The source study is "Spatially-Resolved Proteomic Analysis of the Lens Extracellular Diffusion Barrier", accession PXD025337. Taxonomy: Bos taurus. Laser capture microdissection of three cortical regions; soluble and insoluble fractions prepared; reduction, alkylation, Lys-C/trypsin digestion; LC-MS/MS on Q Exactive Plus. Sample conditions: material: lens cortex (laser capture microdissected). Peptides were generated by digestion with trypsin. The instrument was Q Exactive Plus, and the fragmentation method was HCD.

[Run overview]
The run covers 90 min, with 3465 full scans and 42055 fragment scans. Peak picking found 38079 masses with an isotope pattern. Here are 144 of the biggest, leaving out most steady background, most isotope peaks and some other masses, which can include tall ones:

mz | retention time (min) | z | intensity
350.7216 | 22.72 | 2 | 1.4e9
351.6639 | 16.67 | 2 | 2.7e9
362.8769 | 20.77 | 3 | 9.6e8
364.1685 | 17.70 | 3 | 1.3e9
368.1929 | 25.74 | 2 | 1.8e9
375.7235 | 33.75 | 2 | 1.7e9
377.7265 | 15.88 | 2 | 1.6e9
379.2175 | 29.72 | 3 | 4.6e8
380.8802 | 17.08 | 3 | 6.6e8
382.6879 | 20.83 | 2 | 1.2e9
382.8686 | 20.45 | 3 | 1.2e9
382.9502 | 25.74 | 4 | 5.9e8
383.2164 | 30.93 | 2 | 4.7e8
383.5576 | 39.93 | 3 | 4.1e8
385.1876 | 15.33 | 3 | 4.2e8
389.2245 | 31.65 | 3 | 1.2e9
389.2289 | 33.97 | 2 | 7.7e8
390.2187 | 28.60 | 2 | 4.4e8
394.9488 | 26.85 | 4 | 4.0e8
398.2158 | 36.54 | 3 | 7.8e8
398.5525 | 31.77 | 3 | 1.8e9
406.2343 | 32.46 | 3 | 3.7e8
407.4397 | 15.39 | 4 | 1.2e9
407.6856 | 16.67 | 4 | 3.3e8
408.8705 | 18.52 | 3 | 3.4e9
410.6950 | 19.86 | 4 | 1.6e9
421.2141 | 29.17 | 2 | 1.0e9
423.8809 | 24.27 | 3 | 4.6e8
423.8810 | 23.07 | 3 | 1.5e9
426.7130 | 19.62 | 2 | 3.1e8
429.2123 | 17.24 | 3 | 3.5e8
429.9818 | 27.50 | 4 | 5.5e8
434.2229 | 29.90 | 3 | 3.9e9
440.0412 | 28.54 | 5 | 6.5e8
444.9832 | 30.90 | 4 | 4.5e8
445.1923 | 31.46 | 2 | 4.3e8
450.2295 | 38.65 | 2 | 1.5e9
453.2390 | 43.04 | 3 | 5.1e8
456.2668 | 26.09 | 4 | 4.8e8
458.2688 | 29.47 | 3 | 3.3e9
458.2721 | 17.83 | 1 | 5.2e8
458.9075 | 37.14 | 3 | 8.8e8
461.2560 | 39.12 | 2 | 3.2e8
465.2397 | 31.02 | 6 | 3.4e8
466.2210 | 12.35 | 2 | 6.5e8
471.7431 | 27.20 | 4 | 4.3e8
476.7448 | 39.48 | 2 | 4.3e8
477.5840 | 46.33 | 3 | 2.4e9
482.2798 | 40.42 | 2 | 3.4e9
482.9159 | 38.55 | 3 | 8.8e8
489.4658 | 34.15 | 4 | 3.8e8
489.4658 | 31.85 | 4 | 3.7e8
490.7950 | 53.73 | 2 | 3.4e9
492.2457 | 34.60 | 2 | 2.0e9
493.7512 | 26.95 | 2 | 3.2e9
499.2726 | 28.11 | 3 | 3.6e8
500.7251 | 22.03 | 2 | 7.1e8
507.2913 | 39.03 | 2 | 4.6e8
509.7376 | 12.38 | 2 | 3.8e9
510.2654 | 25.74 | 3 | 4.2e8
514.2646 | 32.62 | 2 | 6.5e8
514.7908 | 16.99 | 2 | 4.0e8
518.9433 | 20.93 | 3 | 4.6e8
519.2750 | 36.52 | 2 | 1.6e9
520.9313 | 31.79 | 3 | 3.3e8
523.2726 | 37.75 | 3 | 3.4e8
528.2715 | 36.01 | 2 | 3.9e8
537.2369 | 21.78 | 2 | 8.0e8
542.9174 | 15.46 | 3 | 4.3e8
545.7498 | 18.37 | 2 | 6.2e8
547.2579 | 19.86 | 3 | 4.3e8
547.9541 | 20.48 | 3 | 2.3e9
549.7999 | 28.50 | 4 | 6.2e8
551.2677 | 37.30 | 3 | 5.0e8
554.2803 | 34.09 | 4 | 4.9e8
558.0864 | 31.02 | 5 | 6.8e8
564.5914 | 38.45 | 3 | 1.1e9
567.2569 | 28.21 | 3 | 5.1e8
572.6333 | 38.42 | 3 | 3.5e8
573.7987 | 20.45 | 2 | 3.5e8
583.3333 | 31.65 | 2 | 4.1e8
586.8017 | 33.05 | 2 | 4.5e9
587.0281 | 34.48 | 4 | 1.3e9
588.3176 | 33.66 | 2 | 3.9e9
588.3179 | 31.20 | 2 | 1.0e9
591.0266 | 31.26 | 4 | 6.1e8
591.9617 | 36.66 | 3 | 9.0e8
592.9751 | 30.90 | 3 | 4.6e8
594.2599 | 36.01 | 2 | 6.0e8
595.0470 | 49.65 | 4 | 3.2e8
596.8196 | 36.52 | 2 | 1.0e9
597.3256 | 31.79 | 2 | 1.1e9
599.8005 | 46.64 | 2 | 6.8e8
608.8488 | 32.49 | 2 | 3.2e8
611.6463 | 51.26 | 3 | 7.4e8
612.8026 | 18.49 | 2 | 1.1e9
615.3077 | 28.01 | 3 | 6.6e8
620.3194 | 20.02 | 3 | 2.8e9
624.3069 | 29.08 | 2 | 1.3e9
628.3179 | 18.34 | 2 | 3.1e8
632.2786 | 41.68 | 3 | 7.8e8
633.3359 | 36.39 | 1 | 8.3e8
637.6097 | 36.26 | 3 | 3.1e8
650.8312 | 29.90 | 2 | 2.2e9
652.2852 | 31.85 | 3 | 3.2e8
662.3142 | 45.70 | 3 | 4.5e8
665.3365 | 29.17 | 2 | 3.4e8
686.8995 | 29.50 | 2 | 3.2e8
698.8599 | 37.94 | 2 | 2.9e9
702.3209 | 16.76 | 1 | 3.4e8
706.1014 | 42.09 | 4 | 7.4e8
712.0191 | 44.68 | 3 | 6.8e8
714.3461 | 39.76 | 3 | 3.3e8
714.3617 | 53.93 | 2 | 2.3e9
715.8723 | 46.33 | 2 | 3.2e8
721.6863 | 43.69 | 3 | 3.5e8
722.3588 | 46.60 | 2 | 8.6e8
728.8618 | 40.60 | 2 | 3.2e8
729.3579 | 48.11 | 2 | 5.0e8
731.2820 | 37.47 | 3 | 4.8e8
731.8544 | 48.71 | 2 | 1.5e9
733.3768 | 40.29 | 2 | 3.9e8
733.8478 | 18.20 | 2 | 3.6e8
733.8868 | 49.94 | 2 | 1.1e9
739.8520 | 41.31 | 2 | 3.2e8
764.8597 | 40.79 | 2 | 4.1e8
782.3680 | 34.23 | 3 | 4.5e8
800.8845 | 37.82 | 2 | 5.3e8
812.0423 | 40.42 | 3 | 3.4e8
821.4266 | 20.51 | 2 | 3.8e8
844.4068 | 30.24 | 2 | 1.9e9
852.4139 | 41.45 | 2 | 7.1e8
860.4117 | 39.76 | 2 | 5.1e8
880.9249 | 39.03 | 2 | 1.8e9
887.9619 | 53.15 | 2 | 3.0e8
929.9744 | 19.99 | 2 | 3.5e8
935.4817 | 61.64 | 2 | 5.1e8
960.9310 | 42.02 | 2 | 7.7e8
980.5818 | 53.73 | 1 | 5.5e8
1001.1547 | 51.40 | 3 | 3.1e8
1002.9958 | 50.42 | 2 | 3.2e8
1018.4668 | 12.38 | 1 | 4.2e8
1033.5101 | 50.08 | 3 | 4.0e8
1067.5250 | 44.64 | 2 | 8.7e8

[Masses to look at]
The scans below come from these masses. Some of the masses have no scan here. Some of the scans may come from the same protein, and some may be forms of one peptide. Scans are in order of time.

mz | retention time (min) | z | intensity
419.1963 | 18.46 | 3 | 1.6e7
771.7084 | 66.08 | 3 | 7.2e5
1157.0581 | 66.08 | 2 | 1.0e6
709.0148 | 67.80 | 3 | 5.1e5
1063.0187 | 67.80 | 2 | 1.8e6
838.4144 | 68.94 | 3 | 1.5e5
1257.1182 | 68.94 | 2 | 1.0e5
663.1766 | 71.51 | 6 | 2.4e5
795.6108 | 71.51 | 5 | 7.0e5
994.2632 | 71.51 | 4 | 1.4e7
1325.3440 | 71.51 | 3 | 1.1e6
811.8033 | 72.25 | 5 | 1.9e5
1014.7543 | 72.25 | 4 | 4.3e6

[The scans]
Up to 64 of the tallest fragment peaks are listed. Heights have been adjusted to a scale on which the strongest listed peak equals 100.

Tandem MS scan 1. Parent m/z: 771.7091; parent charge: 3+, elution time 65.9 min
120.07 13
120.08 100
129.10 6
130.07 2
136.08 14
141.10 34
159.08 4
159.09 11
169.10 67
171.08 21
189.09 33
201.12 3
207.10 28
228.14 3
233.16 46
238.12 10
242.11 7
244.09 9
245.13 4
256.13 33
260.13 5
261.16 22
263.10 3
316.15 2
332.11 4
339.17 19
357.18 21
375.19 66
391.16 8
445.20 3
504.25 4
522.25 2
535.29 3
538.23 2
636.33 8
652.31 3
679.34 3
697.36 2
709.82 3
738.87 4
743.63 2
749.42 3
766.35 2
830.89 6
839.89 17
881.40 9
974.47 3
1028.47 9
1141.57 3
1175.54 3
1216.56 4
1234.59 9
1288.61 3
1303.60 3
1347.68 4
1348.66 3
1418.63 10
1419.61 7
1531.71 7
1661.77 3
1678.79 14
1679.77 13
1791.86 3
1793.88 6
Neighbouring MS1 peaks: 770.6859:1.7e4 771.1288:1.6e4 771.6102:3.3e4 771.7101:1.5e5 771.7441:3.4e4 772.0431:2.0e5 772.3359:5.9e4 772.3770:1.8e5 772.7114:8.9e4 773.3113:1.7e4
Peptide call: LFDQFFGEHLLESDLFPAST (99%)
From: Alpha-crystallin B chain (CRYAB, P02510)
Assignments:
120.07	y1
207.10	y2
375.19	y4
522.25	y5
261.16	b2
504.25	b4
1234.59	b10
1347.68	b11
738.87	b12^2
1678.79	b14
839.89	b14^2
1791.86	b15
189.09	y2-H2O
260.13	y3-H2O
357.18	y4-H2O
1216.56	b10-H2O
1661.77	b14-NH3
830.89	b14-H2O^2
233.16	a2
141.10	internal PA-CO
159.08	internal AS
169.10	internal PA
238.12	internal PAS-H2O
244.09	internal DQ
245.13	internal FP
256.13	internal PAS
263.10	internal FD
316.15	internal SDL
332.11	internal ESD
391.16	internal FDQ
445.20	internal LESD
538.23	internal FDQF
120.08	immonium F

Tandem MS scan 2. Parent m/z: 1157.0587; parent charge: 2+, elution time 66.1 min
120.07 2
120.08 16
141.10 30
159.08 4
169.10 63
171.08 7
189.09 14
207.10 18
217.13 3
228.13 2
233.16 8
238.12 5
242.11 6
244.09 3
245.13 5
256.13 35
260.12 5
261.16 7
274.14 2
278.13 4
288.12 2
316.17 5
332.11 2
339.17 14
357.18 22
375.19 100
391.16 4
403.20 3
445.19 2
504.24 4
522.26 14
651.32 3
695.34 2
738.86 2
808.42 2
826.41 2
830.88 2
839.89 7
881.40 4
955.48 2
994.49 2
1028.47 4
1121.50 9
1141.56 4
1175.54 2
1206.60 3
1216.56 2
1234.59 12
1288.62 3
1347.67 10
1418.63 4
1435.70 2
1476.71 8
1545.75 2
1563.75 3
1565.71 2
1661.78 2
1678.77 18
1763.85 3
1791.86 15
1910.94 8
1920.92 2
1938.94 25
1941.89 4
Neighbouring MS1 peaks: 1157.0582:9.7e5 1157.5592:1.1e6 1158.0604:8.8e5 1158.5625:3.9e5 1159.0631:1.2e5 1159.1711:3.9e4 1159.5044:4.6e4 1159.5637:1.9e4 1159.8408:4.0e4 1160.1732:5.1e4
The same neutral mass as scan 1, at another charge and at about the same time. The peaks in common include scan 1's b12^2, b14, b14^2, b15, y1, y2, y4 and y5.
Peptide call: LFDQFFGEHLLESDLFPAST (99%)
From: Alpha-crystallin B chain (CRYAB, P02510)
Assignments:
120.07	y1
207.10	y2
278.13	y3
375.19	y4
522.26	y5
261.16	b2
504.24	b4
651.32	b5
1121.50	b9
1234.59	b10
1347.67	b11
1476.71	b12
738.86	b12^2
1563.75	b13
1678.77	b14
839.89	b14^2
1791.86	b15
1938.94	b16
189.09	y2-H2O
260.12	y3-H2O
357.18	y4-H2O
1545.75	b13-H2O
830.88	b14-H2O^2
1920.92	b16-H2O
233.16	a2
1206.60	a10
1763.85	a15
1910.94	a16
141.10	internal PA-CO
159.08	internal AS
169.10	internal PA
217.13	internal FP-CO
238.12	internal PAS-H2O
244.09	internal DQ
245.13	internal FP
256.13	internal PAS
316.17	internal FPA
332.11	internal ESD
391.16	internal FDQ
403.20	internal FPAS
445.19	internal LESD
120.08	immonium F

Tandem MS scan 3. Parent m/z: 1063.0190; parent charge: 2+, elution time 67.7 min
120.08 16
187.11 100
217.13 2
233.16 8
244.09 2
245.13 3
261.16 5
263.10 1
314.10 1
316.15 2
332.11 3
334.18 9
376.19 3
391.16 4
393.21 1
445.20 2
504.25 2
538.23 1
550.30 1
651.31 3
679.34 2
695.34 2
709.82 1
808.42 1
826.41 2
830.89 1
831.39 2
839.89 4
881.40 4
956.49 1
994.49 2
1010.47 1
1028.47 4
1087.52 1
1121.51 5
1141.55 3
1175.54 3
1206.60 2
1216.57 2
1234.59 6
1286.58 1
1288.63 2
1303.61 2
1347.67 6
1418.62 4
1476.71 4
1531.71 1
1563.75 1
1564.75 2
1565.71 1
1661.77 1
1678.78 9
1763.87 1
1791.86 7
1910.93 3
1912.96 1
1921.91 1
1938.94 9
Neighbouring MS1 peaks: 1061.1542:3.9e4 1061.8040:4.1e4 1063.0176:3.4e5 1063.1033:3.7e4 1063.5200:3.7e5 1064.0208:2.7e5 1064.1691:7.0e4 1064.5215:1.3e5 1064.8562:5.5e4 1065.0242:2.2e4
Compared with scan 2, this peptide measures about 188.08 Da lighter. Shared peaks include that scan's b10, b11, b12, b13, b14, b14^2, b15 and b16. Moved by the same mass: scan 2's y4 to 187.11 (y2 here), y5 to 334.18 (y3 here).
Peptide call: LFDQFFGEHLLESDLFPA (99%)
From: Alpha-crystallin B chain (CRYAB, P02510)
Assignments:
187.11	y2
334.18	y3
261.16	b2
376.19	b3
504.25	b4
651.31	b5
1121.51	b9
1234.59	b10
1347.67	b11
1476.71	b12
1563.75	b13
1678.78	b14
839.89	b14^2
1791.86	b15
1938.94	b16
1216.57	b10-H2O
830.89	b14-H2O^2
1921.91	b16-NH3
233.16	a2
1763.87	a15
1910.93	a16
217.13	internal FP-CO
244.09	internal DQ
245.13	internal FP
263.10	internal FD
314.10	internal ESD-H2O
316.15	internal SDL
332.11	internal ESD
391.16	internal FDQ
445.20	internal LESD
538.23	internal FDQF
120.08	immonium F
831.39	b14-H2O^2 isotope
1564.75	b13 isotope

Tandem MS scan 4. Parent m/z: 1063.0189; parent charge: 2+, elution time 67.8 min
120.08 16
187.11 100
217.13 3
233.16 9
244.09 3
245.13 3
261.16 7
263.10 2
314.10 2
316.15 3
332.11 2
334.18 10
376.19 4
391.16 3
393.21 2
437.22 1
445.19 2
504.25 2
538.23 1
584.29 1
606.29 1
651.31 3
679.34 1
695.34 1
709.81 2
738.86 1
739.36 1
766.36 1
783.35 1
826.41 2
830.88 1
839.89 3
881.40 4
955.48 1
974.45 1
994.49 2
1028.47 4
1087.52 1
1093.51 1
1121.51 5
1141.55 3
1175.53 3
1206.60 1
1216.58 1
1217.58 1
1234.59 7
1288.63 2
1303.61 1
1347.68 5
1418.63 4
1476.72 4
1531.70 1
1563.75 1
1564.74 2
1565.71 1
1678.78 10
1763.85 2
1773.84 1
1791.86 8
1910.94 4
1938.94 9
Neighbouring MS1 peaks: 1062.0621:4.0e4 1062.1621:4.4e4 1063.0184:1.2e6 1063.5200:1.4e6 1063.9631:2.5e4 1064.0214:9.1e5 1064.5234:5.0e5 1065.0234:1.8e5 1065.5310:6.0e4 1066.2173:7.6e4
The same precursor as scan 3 and at about the same time. Shared peaks include scan 3's b12, b13, b14, b14^2, b15, b16, y2 and y3.
Peptide call: LFDQFFGEHLLESDLFPA (99%)
From: Alpha-crystallin B chain (CRYAB, P02510)
Assignments:
187.11	y2
334.18	y3
261.16	b2
376.19	b3
504.25	b4
651.31	b5
1121.51	b9
1234.59	b10
1347.68	b11
1476.72	b12
738.86	b12^2
1563.75	b13
1678.78	b14
839.89	b14^2
1791.86	b15
1938.94	b16
1216.58	b10-H2O
830.88	b14-H2O^2
1773.84	b15-H2O
233.16	a2
1093.51	a9
1206.60	a10
1910.94	a16
217.13	internal FP-CO
244.09	internal DQ
245.13	internal FP
263.10	internal FD
314.10	internal ESD-H2O
316.15	internal SDL
332.11	internal ESD
391.16	internal FDQ
437.22	internal GEHL
445.19	internal LESD
538.23	internal FDQF
120.08	immonium F
739.36	b12^2 isotope
1564.74	b13 isotope

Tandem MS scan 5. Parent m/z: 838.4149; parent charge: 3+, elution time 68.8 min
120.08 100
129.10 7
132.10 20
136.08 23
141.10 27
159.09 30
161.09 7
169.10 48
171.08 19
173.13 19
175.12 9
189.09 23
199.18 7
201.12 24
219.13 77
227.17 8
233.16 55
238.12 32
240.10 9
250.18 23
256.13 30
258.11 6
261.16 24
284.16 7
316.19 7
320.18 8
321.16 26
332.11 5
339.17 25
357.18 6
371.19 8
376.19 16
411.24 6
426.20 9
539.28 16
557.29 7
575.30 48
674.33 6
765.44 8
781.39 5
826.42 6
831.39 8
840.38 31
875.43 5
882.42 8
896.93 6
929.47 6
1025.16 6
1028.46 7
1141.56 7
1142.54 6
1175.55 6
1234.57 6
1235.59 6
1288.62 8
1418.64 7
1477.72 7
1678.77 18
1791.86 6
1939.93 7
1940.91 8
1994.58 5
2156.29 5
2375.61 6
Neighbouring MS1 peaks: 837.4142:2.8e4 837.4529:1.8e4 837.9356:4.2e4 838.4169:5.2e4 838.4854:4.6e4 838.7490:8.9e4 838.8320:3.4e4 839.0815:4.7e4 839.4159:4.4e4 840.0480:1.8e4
Against scan 1, this peptide measures about 200.12 Da heavier. The peaks in common include scan 1's b2, b10, b14 and b15. Shifted by that mass: that scan's y1 to 320.18 (y3 here), y4 to 575.30 (y6 here).
Peptide call: LFDQFFGEHLLESDLFPASTSL (90%)
From: Alpha-crystallin B chain (CRYAB, P02510)
Assignments:
132.10	y1
219.13	y2
320.18	y3
575.30	y6
261.16	b2
376.19	b3
1234.57	b10
674.33	b11^2
1678.77	b14
1791.86	b15
201.12	y2-H2O
557.29	y6-H2O
831.39	b14-NH3^2
233.16	a2
141.10	internal PA-CO
161.09	internal ST-CO
169.10	internal PA
171.08	internal ST-H2O
189.09	internal ST
199.18	internal LL-CO
227.17	internal LL
238.12	internal PAS-H2O
256.13	internal PAS
357.18	internal PAST
120.08	immonium F
1235.59	b10 isotope

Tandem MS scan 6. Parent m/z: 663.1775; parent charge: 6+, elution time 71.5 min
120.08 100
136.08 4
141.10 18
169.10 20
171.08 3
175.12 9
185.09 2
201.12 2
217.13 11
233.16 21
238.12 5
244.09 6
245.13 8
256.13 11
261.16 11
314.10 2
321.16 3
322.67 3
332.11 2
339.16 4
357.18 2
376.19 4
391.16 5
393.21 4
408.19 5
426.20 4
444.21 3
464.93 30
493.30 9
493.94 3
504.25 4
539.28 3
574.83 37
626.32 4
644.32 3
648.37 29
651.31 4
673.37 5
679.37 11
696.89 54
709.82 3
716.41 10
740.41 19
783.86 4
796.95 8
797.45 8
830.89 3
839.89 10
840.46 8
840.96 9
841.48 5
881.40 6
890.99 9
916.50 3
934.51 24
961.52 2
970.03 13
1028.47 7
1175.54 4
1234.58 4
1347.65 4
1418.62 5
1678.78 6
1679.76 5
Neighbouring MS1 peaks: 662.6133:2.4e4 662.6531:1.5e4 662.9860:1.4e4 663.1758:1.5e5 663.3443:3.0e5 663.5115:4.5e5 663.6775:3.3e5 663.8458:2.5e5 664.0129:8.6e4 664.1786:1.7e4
Against scan 5, this peptide measures about 1460.80 Da heavier. Recurring here: that scan's b2, b3, b10 and b14.
Peptide call: LFDQFFGEHLLESDLFPASTSLSPFYLRPPSFLR (99%)
From: Alpha-crystallin B chain (CRYAB, P02510)
Assignments:
175.12	y1
716.41	y6
493.30	y8^2
574.83	y9^2
648.37	y10^2
696.89	y11^2
464.93	y11^3
740.41	y12^2
493.94	y12^3
796.95	y13^2
890.99	y15^2
934.51	y16^2
970.03	y17^2
679.37	y18^3
261.16	b2
376.19	b3
504.25	b4
651.31	b5
1234.58	b10
1678.78	b14
839.89	b14^2
961.52	y17-NH3^2
830.89	b14-H2O^2
233.16	a2
141.10	internal PA-CO
169.10	internal PA
185.09	internal SP
201.12	internal SL
217.13	internal FP-CO
238.12	internal PAS-H2O
244.09	internal DQ
245.13	internal FP
256.13	internal PAS
314.10	internal ESD-H2O
332.11	internal ESD
357.18	internal PAST
391.16	internal FDQ
444.21	internal PASTS
120.08	immonium F
136.08	immonium Y
797.45	y13^2 isotope

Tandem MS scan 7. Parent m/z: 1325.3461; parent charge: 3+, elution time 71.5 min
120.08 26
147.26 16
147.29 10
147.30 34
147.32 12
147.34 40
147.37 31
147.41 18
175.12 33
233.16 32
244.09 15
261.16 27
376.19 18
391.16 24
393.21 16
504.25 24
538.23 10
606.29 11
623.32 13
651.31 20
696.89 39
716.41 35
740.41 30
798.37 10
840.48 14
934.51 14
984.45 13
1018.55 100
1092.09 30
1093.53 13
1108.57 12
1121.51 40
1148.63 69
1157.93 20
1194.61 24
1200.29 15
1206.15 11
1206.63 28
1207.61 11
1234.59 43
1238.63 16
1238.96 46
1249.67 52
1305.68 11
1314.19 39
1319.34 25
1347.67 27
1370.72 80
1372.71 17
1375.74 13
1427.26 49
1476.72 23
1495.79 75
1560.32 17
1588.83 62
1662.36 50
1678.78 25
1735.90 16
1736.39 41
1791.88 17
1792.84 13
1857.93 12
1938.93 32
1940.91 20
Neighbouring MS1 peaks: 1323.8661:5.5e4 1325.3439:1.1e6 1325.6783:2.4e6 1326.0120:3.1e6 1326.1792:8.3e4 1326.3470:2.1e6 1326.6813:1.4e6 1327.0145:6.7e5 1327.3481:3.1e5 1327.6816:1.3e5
The same neutral mass as scan 6, at another charge and at about the same time. The peaks in common include scan 6's b5, b10, b14, y1, y6, y11^2, y12^2 and y16^2.
Peptide call: LFDQFFGEHLLESDLFPASTSLSPFYLRPPSFLR (99%)
From: Alpha-crystallin B chain (CRYAB, P02510)
Assignments:
175.12	y1
716.41	y6
696.89	y11^2
740.41	y12^2
934.51	y16^2
1018.55	y18^2
1092.09	y19^2
1148.63	y20^2
1206.15	y21^2
1249.67	y22^2
1314.19	y23^2
1370.72	y24^2
1427.26	y25^2
1495.79	y26^2
1560.32	y27^2
1588.83	y28^2
1662.36	y29^2
1735.90	y30^2
1200.29	y31^3
1238.63	y32^3
261.16	b2
376.19	b3
504.25	b4
651.31	b5
798.37	b6
984.45	b8
1121.51	b9
1234.59	b10
1347.67	b11
1476.72	b12
1678.78	b14
1938.93	b16
1375.74	y11-NH3
1305.68	y23-NH3^2
233.16	a2
623.32	a5
1319.34	parent-H2O^3
244.09	internal DQ
391.16	internal FDQ
538.23	internal FDQF
120.08	immonium F
1238.96	y32^3 isotope
1736.39	y30^2 isotope

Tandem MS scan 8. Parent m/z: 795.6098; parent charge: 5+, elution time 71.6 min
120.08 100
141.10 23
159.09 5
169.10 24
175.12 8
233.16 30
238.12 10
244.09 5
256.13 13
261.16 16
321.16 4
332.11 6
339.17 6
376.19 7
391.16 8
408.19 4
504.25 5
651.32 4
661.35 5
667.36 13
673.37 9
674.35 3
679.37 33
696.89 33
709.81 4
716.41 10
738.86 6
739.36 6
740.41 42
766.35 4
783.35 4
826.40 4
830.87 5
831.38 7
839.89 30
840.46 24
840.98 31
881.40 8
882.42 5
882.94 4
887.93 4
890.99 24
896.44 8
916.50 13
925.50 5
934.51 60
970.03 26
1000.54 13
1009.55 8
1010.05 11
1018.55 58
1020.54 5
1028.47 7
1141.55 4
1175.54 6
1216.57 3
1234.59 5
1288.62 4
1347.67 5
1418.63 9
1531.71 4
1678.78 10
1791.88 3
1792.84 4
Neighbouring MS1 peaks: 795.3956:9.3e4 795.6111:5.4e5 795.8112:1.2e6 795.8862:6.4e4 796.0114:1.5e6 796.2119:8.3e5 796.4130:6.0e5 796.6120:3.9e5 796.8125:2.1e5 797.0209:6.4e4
Same neutral mass as scan 7, in a different charge state and at about the same time. Recurring here: that scan's b11, b14, y1, y6, y11^2, y12^2, y16^2 and y18^2.
Peptide call: LFDQFFGEHLLESDLFPASTSLSPFYLRPPSFLR (99%)
From: Alpha-crystallin B chain (CRYAB, P02510)
Assignments:
175.12	y1
716.41	y6
696.89	y11^2
740.41	y12^2
840.46	y14^2
890.99	y15^2
934.51	y16^2
970.03	y17^2
1018.55	y18^2
679.37	y18^3
261.16	b2
376.19	b3
504.25	b4
651.32	b5
1234.59	b10
1347.67	b11
674.35	b11^2
738.86	b12^2
1678.78	b14
839.89	b14^2
896.44	b15^2
925.50	y16-H2O^2
1009.55	y18-H2O^2
1010.05	y18-NH3^2
831.38	b14-NH3^2
887.93	b15-NH3^2
233.16	a2
141.10	internal PA-CO
169.10	internal PA
238.12	internal PAS-H2O
244.09	internal DQ
256.13	internal PAS
332.11	internal ESD
391.16	internal FDQ
120.08	immonium F
739.36	b12^2 isotope

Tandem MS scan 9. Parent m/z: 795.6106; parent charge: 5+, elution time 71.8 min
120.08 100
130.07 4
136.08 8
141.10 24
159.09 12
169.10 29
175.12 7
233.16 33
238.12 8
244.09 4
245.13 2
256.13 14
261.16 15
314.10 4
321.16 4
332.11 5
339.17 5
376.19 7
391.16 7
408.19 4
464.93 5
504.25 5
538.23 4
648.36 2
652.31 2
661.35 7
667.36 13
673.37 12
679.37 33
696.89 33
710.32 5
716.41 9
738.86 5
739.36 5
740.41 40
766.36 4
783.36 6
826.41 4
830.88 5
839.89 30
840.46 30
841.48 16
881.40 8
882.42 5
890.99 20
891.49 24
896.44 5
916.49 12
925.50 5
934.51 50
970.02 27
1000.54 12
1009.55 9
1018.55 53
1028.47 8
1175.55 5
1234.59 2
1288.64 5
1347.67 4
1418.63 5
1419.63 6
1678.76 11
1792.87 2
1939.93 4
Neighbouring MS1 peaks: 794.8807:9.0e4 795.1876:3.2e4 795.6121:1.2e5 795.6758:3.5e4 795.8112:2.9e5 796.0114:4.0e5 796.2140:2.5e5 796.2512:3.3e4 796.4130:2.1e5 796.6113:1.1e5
The same neutral mass as scan 7, in a different charge state and at about the same time. The peaks in common include that scan's b11, b14, y1, y6, y11^2, y12^2, y16^2 and y18^2.
Peptide call: LFDQFFGEHLLESDLFPASTSLSPFYLRPPSFLR (99%)
From: Alpha-crystallin B chain (CRYAB, P02510)
Assignments:
175.12	y1
716.41	y6
648.36	y10^2
696.89	y11^2
464.93	y11^3
740.41	y12^2
840.46	y14^2
890.99	y15^2
934.51	y16^2
970.02	y17^2
1018.55	y18^2
679.37	y18^3
261.16	b2
376.19	b3
504.25	b4
1234.59	b10
1347.67	b11
738.86	b12^2
1678.76	b14
839.89	b14^2
896.44	b15^2
925.50	y16-H2O^2
1009.55	y18-H2O^2
830.88	b14-H2O^2
233.16	a2
141.10	internal PA-CO
169.10	internal PA
238.12	internal PAS-H2O
244.09	internal DQ
245.13	internal FP
256.13	internal PAS
314.10	internal ESD-H2O
332.11	internal ESD
391.16	internal FDQ
538.23	internal FDQF
120.08	immonium F
136.08	immonium Y
739.36	b12^2 isotope
891.49	y15^2 isotope

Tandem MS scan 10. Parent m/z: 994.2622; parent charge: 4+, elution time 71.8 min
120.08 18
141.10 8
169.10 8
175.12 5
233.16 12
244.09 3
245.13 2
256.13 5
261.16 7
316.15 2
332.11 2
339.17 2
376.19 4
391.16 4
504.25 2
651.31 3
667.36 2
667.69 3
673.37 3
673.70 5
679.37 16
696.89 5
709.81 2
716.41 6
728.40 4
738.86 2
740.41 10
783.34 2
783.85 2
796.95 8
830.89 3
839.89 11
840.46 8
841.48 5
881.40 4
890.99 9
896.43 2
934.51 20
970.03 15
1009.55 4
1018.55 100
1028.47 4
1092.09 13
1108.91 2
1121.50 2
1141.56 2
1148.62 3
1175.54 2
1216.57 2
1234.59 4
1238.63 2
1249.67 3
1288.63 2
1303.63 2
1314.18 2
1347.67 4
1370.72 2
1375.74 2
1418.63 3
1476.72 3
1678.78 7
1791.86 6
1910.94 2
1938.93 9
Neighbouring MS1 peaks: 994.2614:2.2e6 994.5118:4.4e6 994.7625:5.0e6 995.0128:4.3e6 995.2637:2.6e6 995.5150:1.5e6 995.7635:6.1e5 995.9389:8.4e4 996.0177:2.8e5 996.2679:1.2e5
The same neutral mass as scan 6, at another charge and at about the same time. Shared peaks include that scan's y6, y11^2, y12^2, y13^2, y15^2, y16^2, y17^2 and y18^3.
Peptide call: LFDQFFGEHLLESDLFPASTSLSPFYLRPPSFLR (99%)
From: Alpha-crystallin B chain (CRYAB, P02510)
Assignments:
175.12	y1
716.41	y6
696.89	y11^2
740.41	y12^2
796.95	y13^2
840.46	y14^2
890.99	y15^2
934.51	y16^2
970.03	y17^2
1018.55	y18^2
679.37	y18^3
1092.09	y19^2
728.40	y19^3
1148.62	y20^2
1249.67	y22^2
1314.18	y23^2
1370.72	y24^2
1238.63	y32^3
261.16	b2
376.19	b3
504.25	b4
651.31	b5
1121.50	b9
1234.59	b10
1347.67	b11
1476.72	b12
738.86	b12^2
1678.78	b14
839.89	b14^2
1791.86	b15
896.43	b15^2
1938.93	b16
1375.74	y11-NH3
1009.55	y18-H2O^2
1216.57	b10-H2O
830.89	b14-H2O^2
233.16	a2
1910.94	a16
141.10	internal PA-CO
169.10	internal PA
244.09	internal DQ
245.13	internal FP
256.13	internal PAS
316.15	internal SDL
332.11	internal ESD
391.16	internal FDQ
120.08	immonium F

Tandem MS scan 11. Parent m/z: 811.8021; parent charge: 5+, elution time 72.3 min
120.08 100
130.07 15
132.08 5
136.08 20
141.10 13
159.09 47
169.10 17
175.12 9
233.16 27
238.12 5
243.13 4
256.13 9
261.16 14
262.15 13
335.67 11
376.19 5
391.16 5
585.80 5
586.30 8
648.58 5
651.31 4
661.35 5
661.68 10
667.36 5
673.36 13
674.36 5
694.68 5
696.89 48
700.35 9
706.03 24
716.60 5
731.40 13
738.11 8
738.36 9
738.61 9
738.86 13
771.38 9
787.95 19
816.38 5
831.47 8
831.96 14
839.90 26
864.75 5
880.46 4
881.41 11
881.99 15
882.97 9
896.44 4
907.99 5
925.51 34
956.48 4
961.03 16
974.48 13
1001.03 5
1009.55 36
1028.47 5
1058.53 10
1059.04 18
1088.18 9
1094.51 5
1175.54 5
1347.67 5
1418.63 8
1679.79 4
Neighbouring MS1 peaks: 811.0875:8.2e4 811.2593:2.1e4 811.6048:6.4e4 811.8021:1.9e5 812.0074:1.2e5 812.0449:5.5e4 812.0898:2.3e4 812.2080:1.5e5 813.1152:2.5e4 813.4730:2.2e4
Peptide call: LFDQFFGEHLLESDLFPASTSLS[Phospho]PFYLRPPSFLR selected as M+1 (90%)
From: Alpha-crystallin B chain (CRYAB, P02510)
Assignments:
175.12	y1
696.89	y11^2
880.46	y14^2
974.48	y16^2
1058.53	y18^2
706.03	y18^3
261.16	b2
376.19	b3
651.31	b5
1347.67	b11
738.86	b12^2
839.90	b14^2
896.44	b15^2
731.40	y12-H3PO4^2
771.38	y12-H2O^2
787.95	y13-H3PO4^2
831.47	y14-H3PO4^2
881.99	y15-H3PO4^2
925.51	y16-H3PO4^2
961.03	y17-H3PO4^2
1009.55	y18-H3PO4^2
233.16	a2
141.10	internal PA-CO
169.10	internal PA
238.12	internal PAS-H2O
243.13	internal LE
256.13	internal PAS
391.16	internal FDQ
120.08	immonium F
136.08	immonium Y
1059.04	y18^2 isotope

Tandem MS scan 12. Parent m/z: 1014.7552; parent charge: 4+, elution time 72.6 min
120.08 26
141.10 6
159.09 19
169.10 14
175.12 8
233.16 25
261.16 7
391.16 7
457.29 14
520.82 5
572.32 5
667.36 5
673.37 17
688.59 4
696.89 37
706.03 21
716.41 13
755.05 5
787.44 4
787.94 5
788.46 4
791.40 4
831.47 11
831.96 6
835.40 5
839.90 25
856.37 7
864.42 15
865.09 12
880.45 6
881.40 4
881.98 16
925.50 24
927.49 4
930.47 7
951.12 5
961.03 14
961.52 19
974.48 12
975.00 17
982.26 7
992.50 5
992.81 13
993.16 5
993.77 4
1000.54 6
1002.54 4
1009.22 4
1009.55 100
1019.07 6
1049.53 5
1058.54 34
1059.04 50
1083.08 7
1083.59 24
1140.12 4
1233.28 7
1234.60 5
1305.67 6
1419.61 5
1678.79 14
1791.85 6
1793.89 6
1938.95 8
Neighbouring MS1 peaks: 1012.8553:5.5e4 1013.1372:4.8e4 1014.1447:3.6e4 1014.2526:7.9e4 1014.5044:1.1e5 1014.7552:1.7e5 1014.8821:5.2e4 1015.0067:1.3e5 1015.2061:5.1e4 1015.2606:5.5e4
Peptide call: LFDQFFGEHLLESDLFPASTSLS[Phospho]PFYLRPPSFLR selected as M+2 (85%)
From: Alpha-crystallin B chain (CRYAB, P02510)
Assignments:
175.12	y1
716.41	y6
696.89	y11^2
880.45	y14^2
974.48	y16^2
1058.54	y18^2
706.03	y18^3
755.05	y19^3
261.16	b2
1234.60	b10
1678.79	b14
839.90	b14^2
1791.85	b15
1938.95	b16
787.94	y13-H3PO4^2
831.47	y14-H3PO4^2
881.98	y15-H3PO4^2
925.50	y16-H3PO4^2
961.03	y17-H3PO4^2
1009.55	y18-H3PO4^2
1049.53	y18-H2O^2
1083.08	y19-H3PO4^2
233.16	a2
141.10	internal PA-CO
169.10	internal PA
391.16	internal FDQ
120.08	immonium F
1059.04	y18^2 isotope
1083.59	y19-H3PO4^2 isotope

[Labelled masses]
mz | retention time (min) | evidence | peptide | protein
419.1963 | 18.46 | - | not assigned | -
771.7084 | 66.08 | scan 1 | LFDQFFGEHLLESDLFPAST | CRYAB
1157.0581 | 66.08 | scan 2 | LFDQFFGEHLLESDLFPAST | CRYAB
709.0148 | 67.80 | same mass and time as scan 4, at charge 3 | LFDQFFGEHLLESDLFPA | CRYAB
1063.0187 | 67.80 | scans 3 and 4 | LFDQFFGEHLLESDLFPA | CRYAB
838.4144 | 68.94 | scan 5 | LFDQFFGEHLLESDLFPASTSL | CRYAB
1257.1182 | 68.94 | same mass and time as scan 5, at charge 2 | LFDQFFGEHLLESDLFPASTSL | CRYAB
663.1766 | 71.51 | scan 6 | LFDQFFGEHLLESDLFPASTSLSPFYLRPPSFLR | CRYAB
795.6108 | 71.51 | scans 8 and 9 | LFDQFFGEHLLESDLFPASTSLSPFYLRPPSFLR | CRYAB
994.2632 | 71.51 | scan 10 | LFDQFFGEHLLESDLFPASTSLSPFYLRPPSFLR | CRYAB
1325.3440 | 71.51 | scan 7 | LFDQFFGEHLLESDLFPASTSLSPFYLRPPSFLR | CRYAB
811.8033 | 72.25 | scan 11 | LFDQFFGEHLLESDLFPASTSLS[Phospho]PFYLRPPSFLR selected as M+1 | CRYAB
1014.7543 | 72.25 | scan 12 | LFDQFFGEHLLESDLFPASTSLS[Phospho]PFYLRPPSFLR selected as M+2 | CRYAB

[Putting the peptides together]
- Scans 1, 2, 3, 4, 5, 6, 7, 8, 9, 10, 11 and 12: 4 peptides of Alpha-crystallin B chain (CRYAB, P02510). These scans cover residues 23-56 of its 175 residues.